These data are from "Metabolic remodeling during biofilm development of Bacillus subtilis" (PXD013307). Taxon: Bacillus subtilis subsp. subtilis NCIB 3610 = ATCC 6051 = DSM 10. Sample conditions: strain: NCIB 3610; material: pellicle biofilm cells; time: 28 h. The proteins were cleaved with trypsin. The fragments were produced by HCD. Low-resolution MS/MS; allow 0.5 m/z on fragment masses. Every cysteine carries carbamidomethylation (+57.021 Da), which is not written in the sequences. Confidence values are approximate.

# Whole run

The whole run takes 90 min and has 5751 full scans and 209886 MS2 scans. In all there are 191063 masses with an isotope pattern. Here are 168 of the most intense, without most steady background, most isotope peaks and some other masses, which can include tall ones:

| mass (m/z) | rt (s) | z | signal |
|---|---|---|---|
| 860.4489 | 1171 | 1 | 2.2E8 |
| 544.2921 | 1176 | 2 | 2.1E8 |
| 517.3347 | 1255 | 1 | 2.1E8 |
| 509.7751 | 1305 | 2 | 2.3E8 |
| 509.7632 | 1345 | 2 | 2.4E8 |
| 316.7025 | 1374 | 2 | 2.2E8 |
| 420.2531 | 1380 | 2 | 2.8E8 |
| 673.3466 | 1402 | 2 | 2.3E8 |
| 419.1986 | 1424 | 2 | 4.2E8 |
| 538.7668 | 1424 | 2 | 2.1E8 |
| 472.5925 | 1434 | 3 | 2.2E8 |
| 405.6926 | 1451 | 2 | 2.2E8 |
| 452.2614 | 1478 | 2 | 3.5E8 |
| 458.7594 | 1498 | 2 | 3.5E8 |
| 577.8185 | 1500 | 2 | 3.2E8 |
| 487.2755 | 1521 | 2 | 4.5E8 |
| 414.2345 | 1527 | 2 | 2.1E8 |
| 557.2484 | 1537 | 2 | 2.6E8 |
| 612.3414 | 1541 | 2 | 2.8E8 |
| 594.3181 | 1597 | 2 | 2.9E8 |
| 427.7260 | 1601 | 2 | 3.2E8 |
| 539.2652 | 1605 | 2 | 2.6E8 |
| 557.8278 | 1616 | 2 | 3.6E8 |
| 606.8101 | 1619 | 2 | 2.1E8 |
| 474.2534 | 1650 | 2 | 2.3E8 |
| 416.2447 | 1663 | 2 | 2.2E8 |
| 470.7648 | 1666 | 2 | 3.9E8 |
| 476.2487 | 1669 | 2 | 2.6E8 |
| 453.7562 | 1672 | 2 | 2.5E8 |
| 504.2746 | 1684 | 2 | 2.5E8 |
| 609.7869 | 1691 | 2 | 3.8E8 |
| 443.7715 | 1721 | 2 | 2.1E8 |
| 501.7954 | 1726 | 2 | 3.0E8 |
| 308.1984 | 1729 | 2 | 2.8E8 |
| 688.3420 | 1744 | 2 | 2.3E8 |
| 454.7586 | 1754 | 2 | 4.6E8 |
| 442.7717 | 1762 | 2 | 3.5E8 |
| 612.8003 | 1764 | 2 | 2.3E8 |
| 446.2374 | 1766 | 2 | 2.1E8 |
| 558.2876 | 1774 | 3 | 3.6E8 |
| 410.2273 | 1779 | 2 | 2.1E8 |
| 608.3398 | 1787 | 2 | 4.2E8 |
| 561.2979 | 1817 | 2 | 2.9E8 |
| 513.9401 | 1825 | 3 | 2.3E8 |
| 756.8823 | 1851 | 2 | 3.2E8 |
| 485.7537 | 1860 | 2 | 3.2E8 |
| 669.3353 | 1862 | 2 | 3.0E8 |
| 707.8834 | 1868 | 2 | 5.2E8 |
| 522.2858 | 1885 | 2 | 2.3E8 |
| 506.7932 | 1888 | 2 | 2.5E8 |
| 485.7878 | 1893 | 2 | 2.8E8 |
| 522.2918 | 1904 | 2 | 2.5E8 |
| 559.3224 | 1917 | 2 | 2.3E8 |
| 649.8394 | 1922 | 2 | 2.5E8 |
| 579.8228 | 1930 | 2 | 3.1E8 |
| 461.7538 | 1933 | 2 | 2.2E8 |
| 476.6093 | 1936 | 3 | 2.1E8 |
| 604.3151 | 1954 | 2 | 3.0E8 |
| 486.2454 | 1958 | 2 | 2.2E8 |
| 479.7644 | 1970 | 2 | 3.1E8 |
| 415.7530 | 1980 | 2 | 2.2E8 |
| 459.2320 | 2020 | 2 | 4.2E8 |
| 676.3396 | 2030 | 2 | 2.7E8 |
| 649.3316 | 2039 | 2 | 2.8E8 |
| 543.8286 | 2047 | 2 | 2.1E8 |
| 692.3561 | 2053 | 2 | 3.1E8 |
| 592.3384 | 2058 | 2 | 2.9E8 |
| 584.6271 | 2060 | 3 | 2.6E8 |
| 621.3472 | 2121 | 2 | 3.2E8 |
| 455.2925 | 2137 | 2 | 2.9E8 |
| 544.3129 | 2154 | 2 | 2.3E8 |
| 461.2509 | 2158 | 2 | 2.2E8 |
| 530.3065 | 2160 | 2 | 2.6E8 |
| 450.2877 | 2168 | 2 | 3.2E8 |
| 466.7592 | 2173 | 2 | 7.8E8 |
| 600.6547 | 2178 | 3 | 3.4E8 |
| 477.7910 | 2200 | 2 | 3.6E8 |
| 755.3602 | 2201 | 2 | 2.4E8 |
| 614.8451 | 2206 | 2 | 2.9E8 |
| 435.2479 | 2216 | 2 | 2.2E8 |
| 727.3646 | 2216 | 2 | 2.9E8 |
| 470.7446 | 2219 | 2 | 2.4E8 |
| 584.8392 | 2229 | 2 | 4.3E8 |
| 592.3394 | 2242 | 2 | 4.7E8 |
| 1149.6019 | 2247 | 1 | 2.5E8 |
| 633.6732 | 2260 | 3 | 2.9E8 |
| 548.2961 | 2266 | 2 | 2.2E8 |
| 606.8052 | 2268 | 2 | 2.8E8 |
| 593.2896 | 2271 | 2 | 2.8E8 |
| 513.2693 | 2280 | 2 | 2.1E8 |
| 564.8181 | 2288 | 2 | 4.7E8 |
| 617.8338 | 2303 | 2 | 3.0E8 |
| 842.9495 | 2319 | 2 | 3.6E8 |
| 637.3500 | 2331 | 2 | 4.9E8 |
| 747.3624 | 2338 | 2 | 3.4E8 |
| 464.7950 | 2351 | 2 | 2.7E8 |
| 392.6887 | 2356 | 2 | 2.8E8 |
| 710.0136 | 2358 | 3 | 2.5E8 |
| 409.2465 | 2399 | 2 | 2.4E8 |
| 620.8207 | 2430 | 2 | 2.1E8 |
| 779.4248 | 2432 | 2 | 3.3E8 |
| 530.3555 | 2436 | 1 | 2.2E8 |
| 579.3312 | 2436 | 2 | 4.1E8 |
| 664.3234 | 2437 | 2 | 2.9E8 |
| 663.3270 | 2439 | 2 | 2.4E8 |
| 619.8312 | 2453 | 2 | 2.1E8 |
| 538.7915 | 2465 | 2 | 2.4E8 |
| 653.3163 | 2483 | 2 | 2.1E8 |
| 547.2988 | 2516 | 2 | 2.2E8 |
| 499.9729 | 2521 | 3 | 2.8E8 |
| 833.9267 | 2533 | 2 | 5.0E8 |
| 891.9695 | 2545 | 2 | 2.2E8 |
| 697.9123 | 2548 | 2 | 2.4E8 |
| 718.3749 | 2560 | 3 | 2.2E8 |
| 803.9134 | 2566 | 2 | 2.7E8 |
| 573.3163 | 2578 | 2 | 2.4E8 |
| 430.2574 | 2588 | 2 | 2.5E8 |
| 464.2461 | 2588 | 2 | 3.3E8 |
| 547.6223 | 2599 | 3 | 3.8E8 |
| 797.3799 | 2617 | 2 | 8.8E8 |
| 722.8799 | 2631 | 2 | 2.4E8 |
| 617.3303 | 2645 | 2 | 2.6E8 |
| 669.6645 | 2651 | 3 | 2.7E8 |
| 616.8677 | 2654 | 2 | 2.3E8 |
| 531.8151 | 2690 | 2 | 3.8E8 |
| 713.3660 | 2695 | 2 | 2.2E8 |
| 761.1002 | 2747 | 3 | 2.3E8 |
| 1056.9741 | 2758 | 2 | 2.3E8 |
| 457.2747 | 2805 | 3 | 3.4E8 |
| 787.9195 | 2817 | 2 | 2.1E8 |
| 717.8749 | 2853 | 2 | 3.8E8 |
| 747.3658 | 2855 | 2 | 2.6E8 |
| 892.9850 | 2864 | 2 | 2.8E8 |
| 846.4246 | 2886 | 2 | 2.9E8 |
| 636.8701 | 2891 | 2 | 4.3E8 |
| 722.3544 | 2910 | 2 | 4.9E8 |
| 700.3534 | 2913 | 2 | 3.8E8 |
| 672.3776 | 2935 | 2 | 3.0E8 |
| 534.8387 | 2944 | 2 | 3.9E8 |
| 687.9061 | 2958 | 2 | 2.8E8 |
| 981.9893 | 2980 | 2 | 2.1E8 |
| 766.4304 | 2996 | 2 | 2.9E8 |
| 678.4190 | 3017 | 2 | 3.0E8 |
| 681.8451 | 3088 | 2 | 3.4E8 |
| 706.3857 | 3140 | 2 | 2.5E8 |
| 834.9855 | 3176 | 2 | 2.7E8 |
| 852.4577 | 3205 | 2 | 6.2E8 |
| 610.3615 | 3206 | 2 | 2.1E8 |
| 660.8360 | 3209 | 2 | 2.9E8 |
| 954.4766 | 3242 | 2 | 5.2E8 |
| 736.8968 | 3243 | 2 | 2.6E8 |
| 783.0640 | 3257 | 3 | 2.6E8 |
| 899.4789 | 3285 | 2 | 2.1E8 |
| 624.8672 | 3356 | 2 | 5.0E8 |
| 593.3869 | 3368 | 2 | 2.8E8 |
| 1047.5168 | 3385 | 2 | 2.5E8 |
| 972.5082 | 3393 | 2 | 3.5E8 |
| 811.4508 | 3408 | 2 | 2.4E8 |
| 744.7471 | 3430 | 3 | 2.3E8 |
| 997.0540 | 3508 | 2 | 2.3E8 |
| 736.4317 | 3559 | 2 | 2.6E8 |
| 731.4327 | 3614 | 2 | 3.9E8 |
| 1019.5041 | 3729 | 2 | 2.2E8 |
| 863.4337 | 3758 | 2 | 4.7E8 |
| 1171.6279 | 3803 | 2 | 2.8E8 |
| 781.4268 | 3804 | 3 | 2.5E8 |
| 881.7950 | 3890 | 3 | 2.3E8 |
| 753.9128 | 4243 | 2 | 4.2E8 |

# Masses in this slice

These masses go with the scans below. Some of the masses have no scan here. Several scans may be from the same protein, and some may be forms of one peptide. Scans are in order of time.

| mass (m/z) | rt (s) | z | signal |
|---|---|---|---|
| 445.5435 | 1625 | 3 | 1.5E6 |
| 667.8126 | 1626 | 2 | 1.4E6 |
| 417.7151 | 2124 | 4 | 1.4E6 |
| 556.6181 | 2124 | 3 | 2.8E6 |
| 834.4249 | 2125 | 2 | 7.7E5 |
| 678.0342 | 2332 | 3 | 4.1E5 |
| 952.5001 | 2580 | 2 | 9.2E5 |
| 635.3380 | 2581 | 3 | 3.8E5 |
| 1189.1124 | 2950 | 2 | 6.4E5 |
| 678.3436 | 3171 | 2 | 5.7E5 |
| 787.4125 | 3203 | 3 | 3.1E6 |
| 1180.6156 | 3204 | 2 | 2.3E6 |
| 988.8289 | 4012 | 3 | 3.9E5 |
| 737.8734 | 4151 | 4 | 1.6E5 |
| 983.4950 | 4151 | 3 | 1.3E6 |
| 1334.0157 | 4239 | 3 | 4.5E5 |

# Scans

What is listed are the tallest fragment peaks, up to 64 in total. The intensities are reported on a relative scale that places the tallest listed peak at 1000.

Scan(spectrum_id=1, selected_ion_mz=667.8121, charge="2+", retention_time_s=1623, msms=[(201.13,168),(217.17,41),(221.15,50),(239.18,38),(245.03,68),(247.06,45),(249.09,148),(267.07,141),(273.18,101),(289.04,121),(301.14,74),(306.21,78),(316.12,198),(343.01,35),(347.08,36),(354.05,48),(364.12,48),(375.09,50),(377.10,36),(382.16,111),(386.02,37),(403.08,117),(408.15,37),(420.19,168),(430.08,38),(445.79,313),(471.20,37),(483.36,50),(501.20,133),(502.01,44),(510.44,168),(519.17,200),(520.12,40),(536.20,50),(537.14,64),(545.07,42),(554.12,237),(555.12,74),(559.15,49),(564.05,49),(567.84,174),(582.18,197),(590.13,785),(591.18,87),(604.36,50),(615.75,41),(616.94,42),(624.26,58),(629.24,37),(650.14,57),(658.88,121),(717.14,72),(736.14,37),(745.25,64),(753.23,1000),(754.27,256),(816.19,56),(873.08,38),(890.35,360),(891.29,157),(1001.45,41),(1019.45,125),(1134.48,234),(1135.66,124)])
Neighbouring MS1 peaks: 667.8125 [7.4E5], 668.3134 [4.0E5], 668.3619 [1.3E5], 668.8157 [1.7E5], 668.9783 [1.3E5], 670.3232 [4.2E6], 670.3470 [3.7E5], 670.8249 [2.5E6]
Putative peptide: SLDEHYAVNMR (99%)
Interpreted peaks: y2 (306.21); y3 (420.19); y4 (519.17); y5 (590.13); y6 (753.23); y7 (890.35); y7++ (445.79); y8 (1019.45); y8++ (510.44); y9 (1134.48); y9++ (567.84); y10++ (624.26); b2 (201.13); b3 (316.12); b5 (582.18); b6 (745.25); b7 (816.19); y2-NH3 (289.04); y3-NH3 (403.08); y4-H2O (501.20); p-H2O++ (658.88); y4-H2O 13C (502.01); y4 13C (520.12); y5 13C (591.18); y6 13C (754.27); y7 13C (891.29); y9 13C (1135.66)

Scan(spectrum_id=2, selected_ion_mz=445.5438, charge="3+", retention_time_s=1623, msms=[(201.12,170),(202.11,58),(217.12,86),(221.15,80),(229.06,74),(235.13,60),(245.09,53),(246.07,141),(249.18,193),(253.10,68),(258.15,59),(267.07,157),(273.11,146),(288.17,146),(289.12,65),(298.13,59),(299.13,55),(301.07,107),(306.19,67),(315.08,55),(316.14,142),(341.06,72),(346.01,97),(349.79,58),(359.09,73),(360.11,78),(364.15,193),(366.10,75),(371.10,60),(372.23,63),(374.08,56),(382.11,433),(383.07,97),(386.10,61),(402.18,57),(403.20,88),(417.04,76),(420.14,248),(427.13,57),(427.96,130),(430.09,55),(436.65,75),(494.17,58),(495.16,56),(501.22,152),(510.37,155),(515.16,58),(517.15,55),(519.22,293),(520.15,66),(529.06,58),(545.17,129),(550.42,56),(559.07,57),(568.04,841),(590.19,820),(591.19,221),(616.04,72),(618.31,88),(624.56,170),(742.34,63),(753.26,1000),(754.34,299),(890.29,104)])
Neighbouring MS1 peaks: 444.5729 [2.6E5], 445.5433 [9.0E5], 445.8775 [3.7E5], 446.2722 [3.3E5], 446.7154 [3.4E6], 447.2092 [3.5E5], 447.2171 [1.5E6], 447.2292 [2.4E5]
The same neutral mass as scan 1, in a different charge state and at about the same time. Recurring here: scan 1's y3, y4, y5, y6, y7, y8++, y9++ and y10++.
Putative peptide: SLDEHYAVNMR (99%)
Interpreted peaks: y2 (306.19); y3 (420.14); y4 (519.22); y5 (590.19); y6 (753.26); y7 (890.29); y8++ (510.37); y9++ (568.04); y10++ (624.56); b2 (201.12); b3 (316.14); b9++ (515.16); y3-H2O (402.18); y3-NH3 (403.20); b3-H2O (298.13); b4-H2O (427.13); b6-H2O++ (364.15); a3 or y2-H2O (288.17); y4-H2O or y8-H2O++ (501.22); y4 13C (520.15); y5 13C (591.19); y6 13C (754.34)

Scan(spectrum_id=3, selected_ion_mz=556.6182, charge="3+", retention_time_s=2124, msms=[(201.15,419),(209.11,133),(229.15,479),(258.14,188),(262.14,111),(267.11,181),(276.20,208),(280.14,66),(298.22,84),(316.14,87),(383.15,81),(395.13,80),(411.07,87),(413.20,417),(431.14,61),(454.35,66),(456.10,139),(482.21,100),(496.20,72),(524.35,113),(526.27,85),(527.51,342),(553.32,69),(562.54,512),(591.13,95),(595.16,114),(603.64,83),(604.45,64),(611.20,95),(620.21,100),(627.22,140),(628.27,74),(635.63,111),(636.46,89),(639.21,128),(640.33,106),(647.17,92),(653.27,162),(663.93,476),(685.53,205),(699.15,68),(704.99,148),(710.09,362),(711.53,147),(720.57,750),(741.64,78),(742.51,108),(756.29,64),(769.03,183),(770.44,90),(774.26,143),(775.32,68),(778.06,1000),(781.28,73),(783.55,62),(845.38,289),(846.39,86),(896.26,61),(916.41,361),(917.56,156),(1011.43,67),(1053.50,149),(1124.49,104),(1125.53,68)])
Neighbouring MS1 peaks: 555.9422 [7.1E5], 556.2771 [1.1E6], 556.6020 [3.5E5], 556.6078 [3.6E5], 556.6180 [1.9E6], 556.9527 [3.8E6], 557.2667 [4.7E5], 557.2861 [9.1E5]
Putative peptide: IDLSDAHAAFTIHEK (99%)
Interpreted peaks: y2 (276.20); y3 (413.20); y4 (526.27); y5 (627.22); y6 (774.26); y7 (845.38); y8 (916.41); y9 (1053.50); y9++ (527.51); y10 (1124.49); y10++ (562.54); y11++ (620.21); y12++ (663.93); y13++ (720.57); y14++ (778.06); b2 (229.15); y2-H2O (258.14); y3-H2O (395.13); y6-H2O (756.29); a2 (201.15); y6 13C (775.32); y7 13C (846.39); y8 13C (917.56); y10 13C (1125.53)

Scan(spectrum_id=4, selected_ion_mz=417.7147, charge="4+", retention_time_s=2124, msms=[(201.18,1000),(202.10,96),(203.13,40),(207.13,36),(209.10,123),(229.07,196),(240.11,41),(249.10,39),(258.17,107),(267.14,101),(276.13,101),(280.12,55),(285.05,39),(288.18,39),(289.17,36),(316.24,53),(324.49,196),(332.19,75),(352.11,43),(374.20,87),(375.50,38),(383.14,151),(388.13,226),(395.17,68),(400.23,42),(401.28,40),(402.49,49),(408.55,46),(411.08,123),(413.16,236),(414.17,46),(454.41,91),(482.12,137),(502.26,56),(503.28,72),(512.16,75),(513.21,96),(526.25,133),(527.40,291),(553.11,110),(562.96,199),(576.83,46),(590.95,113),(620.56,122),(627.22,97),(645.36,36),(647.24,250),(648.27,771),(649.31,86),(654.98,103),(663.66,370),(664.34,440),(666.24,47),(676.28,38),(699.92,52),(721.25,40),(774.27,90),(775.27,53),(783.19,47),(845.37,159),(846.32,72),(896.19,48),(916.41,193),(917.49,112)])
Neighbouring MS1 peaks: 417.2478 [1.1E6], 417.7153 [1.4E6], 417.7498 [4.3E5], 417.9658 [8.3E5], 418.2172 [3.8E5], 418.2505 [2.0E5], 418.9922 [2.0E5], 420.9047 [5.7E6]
Same neutral mass as scan 3, at another charge and at about the same time. Recurring here: scan 3's y4, y5, y6, y7, y8, y9++, y11++ and y12++.
Putative peptide: IDLSDAHAAFTIHEK (99%)
Interpreted peaks: y2 (276.13); y3 (413.16); y3++ (207.13); y4 (526.25); y5 (627.22); y6 (774.27); y7 (845.37); y8 (916.41); y9++ (527.40); y11++ (620.56); y12++ (663.66); b2 (229.07); y2-H2O (258.17); y3-H2O (395.17); b4-H2O (411.08); a2 (201.18); y10++ or b11-H2O++ (562.96); y3 13C (414.17); y6 13C (775.27); y7 13C (846.32); y8 13C (917.49)

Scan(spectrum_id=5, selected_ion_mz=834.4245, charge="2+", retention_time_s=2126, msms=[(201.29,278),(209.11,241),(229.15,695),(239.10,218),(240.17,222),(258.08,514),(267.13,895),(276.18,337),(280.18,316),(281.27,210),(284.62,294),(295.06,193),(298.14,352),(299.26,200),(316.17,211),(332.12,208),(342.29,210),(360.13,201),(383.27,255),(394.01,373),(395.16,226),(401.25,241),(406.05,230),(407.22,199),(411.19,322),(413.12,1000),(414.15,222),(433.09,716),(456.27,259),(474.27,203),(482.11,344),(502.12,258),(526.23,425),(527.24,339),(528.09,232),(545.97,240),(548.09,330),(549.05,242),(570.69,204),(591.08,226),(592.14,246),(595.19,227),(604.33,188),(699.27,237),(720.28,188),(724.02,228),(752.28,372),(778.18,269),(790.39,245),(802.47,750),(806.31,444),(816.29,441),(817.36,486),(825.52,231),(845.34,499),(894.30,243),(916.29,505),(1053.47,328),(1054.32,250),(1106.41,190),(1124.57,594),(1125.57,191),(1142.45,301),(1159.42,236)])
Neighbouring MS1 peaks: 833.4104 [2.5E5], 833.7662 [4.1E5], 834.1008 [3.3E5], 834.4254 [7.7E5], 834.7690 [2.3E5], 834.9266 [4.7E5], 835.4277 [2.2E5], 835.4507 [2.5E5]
The same neutral mass as scan 3, at another charge and at about the same time. Recurring here: that scan's y2, y3, y4, y7, y8, y9, y10 and y13++.
Putative peptide: IDLSDAHAAFTIHEK (99%)
Interpreted peaks: y2 (276.18); y3 (413.12); y4 (526.23); y7 (845.34); y8 (916.29); y9 (1053.47); y10 (1124.57); y13++ (720.28); b2 (229.15); b7 (752.28); b9 (894.30); b11 (1142.45); b4-H2O (411.19); a4 (401.25); p-H2O++ (825.52); y3 13C (414.15); y9 13C (1054.32); y10 13C (1125.57)

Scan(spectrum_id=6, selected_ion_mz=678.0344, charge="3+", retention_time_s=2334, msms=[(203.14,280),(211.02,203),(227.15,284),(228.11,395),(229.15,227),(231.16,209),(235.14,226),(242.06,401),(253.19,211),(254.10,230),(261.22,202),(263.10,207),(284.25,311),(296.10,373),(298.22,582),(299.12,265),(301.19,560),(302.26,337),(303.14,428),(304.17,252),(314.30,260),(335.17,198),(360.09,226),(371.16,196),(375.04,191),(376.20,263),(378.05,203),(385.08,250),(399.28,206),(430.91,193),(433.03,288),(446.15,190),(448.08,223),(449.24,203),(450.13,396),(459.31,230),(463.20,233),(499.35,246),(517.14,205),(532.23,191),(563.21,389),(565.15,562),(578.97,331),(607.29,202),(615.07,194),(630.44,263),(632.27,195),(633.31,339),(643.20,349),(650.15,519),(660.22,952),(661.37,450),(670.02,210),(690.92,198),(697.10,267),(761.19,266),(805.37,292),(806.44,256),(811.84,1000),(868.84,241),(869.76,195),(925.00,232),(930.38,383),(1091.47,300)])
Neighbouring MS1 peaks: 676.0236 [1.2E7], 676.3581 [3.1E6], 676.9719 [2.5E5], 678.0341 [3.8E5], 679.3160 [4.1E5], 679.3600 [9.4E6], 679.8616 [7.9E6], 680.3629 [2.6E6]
Putative peptide: IALITGASSQGDIGTAICRK (99%)
Interpreted peaks: y2 (303.14); y3 (463.20); y7 (805.37); y13++ (697.10); y15++ (761.19); y16++ (811.84); y17+++ (578.97); b3 (298.22); b14++ (643.20); y3-NH3 (446.15)

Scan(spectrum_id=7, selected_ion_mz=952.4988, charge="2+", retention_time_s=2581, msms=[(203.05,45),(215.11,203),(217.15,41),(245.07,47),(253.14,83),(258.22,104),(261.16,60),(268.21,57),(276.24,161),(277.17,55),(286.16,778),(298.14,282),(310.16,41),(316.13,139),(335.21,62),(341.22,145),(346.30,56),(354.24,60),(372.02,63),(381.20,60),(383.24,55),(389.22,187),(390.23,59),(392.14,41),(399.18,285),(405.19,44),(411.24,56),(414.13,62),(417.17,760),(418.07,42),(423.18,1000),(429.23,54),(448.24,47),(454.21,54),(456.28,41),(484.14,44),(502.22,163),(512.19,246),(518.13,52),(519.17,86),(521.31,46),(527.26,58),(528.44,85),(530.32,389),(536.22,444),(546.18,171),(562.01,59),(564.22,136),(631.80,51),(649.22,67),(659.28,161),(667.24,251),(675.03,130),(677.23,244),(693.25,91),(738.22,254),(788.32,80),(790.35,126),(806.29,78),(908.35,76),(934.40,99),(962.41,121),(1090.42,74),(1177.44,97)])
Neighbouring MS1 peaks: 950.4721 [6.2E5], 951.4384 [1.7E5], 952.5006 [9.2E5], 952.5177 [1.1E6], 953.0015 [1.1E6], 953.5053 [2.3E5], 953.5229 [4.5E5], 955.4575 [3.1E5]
Compared with scan 6, this peptide measures about 128.10 Da lighter. Recurring here: that scan's b3. Moved by the same mass: scan 6's y3 to 335.21 (y2 here), y7 to 677.23 (y6 here).
Putative peptide: IALITGASSQGDIGTAICR (99%)
Interpreted peaks: y2 (335.21); y3 (448.24); y4 (519.17); y6 (677.23); y7 (790.35); y9 (962.41); y10 (1090.42); y10++ (546.18); y11 (1177.44); b3 (298.14); b4 (411.24); b5 (512.19); y4-NH3 (502.22); a4 (383.24); y6-H2O or y13-H2O++ (659.28)

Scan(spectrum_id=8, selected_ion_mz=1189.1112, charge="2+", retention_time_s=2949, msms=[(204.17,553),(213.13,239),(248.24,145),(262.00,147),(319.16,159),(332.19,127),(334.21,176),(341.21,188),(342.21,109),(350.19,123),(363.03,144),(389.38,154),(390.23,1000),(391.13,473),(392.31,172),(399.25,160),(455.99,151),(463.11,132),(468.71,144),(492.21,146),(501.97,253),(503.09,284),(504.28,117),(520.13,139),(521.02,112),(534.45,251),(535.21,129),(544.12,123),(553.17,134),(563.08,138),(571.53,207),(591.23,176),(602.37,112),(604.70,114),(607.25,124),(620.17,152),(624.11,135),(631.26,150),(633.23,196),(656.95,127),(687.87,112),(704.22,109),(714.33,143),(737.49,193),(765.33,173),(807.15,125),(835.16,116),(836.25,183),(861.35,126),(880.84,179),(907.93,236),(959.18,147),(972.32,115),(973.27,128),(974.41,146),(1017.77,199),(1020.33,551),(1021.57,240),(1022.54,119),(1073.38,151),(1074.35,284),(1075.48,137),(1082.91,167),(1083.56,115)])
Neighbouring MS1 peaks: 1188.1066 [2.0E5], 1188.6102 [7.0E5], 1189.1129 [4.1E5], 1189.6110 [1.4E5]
Putative peptide: IINM[Oxidation]TSGQDLGPLPGELAYAATK at M+1 (90%)
Interpreted peaks: y2 (248.24); y3 (319.16); y4 (390.23); y5 (553.17); y7 (737.49); b3 (341.21); b8 (861.35)

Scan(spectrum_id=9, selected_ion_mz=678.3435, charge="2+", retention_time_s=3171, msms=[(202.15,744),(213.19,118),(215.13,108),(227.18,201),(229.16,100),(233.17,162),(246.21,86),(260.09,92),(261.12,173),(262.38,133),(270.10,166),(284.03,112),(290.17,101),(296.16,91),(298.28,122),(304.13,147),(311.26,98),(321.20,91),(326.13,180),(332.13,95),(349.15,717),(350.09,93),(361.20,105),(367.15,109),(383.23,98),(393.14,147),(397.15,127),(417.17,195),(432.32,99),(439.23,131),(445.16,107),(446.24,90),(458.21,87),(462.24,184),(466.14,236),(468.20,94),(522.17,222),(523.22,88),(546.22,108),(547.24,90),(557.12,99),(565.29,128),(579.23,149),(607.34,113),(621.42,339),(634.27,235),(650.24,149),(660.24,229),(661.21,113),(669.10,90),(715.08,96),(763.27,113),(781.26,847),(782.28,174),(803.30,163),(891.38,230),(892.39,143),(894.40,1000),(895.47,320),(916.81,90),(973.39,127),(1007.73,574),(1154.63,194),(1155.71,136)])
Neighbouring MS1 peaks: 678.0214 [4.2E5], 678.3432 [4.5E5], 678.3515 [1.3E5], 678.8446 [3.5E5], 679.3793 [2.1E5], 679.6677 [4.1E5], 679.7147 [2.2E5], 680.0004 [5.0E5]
Putative peptide: SNFLLCVEFAR (99%)
Interpreted peaks: y2 (246.21); y3 (393.14); y4 (522.17); y5 (621.42); y5++ (311.26); y6 (781.26); y7 (894.40); y8 (1007.73); y9 (1154.63); b2 (202.15); b3 (349.15); b4 (462.24); y2-NH3 (229.16); b3-NH3 (332.13); b4-NH3 (445.16); a3 (321.20); b3 13C (350.09); y4 13C (523.22); y6 13C (782.28); y7 13C (895.47); y9 13C (1155.71)

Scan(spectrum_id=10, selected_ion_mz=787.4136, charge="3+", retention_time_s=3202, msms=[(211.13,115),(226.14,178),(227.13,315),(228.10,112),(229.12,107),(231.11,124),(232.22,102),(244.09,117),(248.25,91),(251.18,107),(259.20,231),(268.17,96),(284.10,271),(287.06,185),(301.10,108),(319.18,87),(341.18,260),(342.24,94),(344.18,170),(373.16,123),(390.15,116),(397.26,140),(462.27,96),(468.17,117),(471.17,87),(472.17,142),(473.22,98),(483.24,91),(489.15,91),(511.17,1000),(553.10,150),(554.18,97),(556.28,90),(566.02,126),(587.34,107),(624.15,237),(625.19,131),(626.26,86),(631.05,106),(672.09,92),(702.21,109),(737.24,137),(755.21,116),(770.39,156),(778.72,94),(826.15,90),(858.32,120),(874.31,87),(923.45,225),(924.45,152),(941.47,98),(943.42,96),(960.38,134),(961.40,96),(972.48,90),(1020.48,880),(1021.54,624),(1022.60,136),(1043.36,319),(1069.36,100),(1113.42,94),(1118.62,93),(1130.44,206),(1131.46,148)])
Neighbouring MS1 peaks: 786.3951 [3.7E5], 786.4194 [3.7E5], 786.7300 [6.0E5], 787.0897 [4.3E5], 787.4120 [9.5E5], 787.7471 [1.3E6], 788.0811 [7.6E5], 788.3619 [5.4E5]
Putative peptide: IINMTSGQDLGPLPGELAYAATK (99%)
Interpreted peaks: y3 (319.18); y4 (390.15); y5 (553.10); y6 (624.15); y7 (737.24); y9 (923.45); y9++ (462.27); y10 (1020.48); y10++ (511.17); b2 (227.13); b3 (341.18); b4 (472.17); b9 (960.38); b11 (1130.44); y2-NH3 (231.11); y3-H2O (301.10); y4-NH3 (373.16); y9 13C (924.45); b9 13C (961.40); b11 13C (1131.46)

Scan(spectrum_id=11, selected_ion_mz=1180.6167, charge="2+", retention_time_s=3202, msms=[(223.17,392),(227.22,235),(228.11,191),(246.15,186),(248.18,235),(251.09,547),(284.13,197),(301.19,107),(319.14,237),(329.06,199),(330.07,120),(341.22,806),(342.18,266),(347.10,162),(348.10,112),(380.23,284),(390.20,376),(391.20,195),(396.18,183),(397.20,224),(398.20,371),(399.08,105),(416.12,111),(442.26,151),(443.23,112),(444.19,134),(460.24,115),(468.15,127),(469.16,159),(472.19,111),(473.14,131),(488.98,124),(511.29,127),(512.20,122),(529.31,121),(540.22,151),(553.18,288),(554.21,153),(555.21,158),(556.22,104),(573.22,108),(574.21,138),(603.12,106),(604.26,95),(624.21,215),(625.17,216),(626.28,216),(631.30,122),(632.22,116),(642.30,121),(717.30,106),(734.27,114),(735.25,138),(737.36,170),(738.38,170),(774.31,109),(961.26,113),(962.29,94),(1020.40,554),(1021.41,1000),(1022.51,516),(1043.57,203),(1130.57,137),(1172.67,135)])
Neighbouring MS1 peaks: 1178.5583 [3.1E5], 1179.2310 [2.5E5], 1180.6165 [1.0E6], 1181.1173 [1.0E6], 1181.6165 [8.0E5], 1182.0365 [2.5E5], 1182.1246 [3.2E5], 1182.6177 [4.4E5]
The same neutral mass as scan 10, at another charge and at about the same time. Recurring here: that scan's b4, b11, y3, y4, y5, y6, y7 and y10.
Putative peptide: IINMTSGQDLGPLPGELAYAATK (99%)
Interpreted peaks: y2 (248.18); y3 (319.14); y4 (390.20); y5 (553.18); y6 (624.21); y7 (737.36); y10 (1020.40); b2 (227.22); b3 (341.22); b4 (472.19); b5 (573.22); b7 (717.30); b11 (1130.57); y3-H2O (301.19); b5-H2O (555.21); b6-H2O (642.30); a4 (444.19)

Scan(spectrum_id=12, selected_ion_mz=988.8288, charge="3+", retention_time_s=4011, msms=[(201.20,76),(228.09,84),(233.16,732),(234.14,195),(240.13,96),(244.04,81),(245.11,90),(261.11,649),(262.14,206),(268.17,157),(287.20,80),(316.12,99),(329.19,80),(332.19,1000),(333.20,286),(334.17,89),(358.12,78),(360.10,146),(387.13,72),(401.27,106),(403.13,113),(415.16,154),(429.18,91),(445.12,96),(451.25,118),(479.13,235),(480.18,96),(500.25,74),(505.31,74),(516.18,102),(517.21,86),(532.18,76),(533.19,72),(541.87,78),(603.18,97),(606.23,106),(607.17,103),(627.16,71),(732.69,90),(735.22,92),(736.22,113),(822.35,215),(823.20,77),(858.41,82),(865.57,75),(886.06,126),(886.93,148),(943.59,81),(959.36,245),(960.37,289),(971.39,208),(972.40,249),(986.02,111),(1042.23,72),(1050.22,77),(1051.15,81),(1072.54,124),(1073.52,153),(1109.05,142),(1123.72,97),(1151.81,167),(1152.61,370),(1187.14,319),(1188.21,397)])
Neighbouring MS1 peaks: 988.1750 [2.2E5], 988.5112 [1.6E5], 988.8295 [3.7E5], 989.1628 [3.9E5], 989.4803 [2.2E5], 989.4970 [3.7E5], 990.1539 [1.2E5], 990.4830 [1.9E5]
Putative peptide: M[Oxidation]IAFLASDEAEWITGQIIHSEGGFIRG (99%)
Interpreted peaks: y6 (606.23); y7 (735.22); y8 (822.35); y9 (959.36); y10 (1072.54); y14++ (736.22); y16++ (886.06); y18++ (986.02); y21++ (1151.81); y22++ (1187.14); b2 (261.11); b3 (332.19); b4 (479.13); b8 (865.57); y5-NH3 (532.18); a2 (233.16); a4 (451.25); b4 13C (480.18); y8 13C (823.20)

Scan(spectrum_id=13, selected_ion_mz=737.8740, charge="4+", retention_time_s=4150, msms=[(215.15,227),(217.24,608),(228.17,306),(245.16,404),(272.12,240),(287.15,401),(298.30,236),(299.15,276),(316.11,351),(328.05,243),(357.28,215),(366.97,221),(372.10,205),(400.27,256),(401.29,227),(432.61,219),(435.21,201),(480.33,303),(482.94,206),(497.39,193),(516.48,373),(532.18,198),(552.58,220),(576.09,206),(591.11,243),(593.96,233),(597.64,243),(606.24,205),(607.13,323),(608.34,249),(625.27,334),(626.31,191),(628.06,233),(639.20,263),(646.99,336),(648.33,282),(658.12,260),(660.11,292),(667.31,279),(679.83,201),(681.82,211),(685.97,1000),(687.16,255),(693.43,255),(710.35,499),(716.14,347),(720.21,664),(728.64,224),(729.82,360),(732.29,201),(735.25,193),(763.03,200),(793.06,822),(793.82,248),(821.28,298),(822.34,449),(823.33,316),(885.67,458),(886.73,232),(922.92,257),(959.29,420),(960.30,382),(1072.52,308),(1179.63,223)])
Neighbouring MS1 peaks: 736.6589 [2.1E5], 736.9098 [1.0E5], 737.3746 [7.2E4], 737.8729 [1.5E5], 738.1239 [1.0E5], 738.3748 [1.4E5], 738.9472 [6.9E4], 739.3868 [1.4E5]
Compared with scan 12, this peptide measures about 16.00 Da lighter. Shared peaks include that scan's y6, y7, y8, y9, y10 and y16++. Moved by the same mass: that scan's b2 to 245.16, b3 to 316.11.
Putative peptide: MIAFLASDEAEWITGQIIHSEGGFIRG (99%)
Interpreted peaks: y6 (606.24); y7 (735.25); y8 (822.34); y9 (959.29); y9++ (480.33); y10 (1072.52); y13++ (685.97); y15++ (793.06); y16++ (885.67); y16+++ (591.11); b2 (245.16); b3 (316.11); b5 (576.09); y2-NH3 (215.15); y3-NH3 (328.05); y5-NH3 (532.18); a2 (217.24); a4 (435.21)

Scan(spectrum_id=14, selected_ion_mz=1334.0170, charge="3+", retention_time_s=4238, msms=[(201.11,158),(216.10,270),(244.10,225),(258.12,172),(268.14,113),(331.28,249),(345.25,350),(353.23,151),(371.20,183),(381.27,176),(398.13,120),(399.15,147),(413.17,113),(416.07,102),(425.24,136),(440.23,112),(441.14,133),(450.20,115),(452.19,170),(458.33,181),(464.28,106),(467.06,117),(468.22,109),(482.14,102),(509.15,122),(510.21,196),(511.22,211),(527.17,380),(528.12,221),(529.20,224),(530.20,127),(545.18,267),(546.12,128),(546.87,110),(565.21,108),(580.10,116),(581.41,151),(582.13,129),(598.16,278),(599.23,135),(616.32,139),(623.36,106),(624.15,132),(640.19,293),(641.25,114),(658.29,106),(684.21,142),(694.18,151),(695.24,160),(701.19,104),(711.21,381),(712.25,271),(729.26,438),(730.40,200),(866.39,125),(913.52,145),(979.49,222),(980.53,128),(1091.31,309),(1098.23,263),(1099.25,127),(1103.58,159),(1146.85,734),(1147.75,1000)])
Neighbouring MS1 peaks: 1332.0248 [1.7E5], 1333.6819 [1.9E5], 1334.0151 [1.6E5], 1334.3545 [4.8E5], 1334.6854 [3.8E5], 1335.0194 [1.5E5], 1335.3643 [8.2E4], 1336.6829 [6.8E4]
Putative peptide: SLSQELAPLGITVNAVNPGPTDSTWMTDEIRNFLSPK at M+1 (80%)
Interpreted peaks: y2 (244.10); y3 (331.28); y6++ (353.23); y9 (1103.58); y19++ (1098.23); y20++ (1146.85); b2 (201.11); b4 (416.07); b5 (545.18); b6 (658.29); b7 (729.26); b4-H2O (398.13); b4-NH3 (399.15); b5-H2O (527.17); b6-H2O (640.19); b7-H2O (711.21); b10-NH3 (979.49); b5 13C (546.12); b6-H2O 13C (641.25); b7 13C (730.40); b10-NH3 13C (980.53)

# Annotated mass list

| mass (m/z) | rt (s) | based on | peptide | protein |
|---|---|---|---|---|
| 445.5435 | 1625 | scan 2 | SLDEHYAVNMR | yjdA |
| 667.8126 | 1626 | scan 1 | SLDEHYAVNMR | yjdA |
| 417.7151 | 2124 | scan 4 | IDLSDAHAAFTIHEK | yjdA |
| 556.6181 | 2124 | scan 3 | IDLSDAHAAFTIHEK | yjdA |
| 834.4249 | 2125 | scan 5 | IDLSDAHAAFTIHEK | yjdA |
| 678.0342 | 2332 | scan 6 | IALITGASSQGDIGTAICRK | yjdA |
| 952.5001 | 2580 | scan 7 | IALITGASSQGDIGTAICR | yjdA |
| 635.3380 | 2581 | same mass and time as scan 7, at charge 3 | IALITGASSQGDIGTAICR | yjdA |
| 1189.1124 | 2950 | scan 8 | IINM[Oxidation]TSGQDLGPLPGELAYAATK at M+1 | yjdA |
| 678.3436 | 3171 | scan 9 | SNFLLCVEFAR | yjdA |
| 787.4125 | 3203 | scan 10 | IINMTSGQDLGPLPGELAYAATK | yjdA |
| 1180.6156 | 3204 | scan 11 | IINMTSGQDLGPLPGELAYAATK | yjdA |
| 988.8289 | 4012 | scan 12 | M[Oxidation]IAFLASDEAEWITGQIIHSEGGFIRG | yjdA |
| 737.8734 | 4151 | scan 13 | MIAFLASDEAEWITGQIIHSEGGFIRG | yjdA |
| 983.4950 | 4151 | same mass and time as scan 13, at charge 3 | MIAFLASDEAEWITGQIIHSEGGFIRG | yjdA |
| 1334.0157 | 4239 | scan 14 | SLSQELAPLGITVNAVNPGPTDSTWMTDEIRNFLSPK at M+1 (uncertain) | yjdA, if the peptide is right |

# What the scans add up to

- Scans 1, 2, 3, 4, 5, 6, 7, 8, 9, 10, 11, 12 and 13: 7 peptides of Uncharacterized oxidoreductase YjdA (yjdA, O31642). These scans cover residues 8-27, 66-80, 110-131, 143-165 and 225-251 of its 251 residues. Scan 14 may belong here too.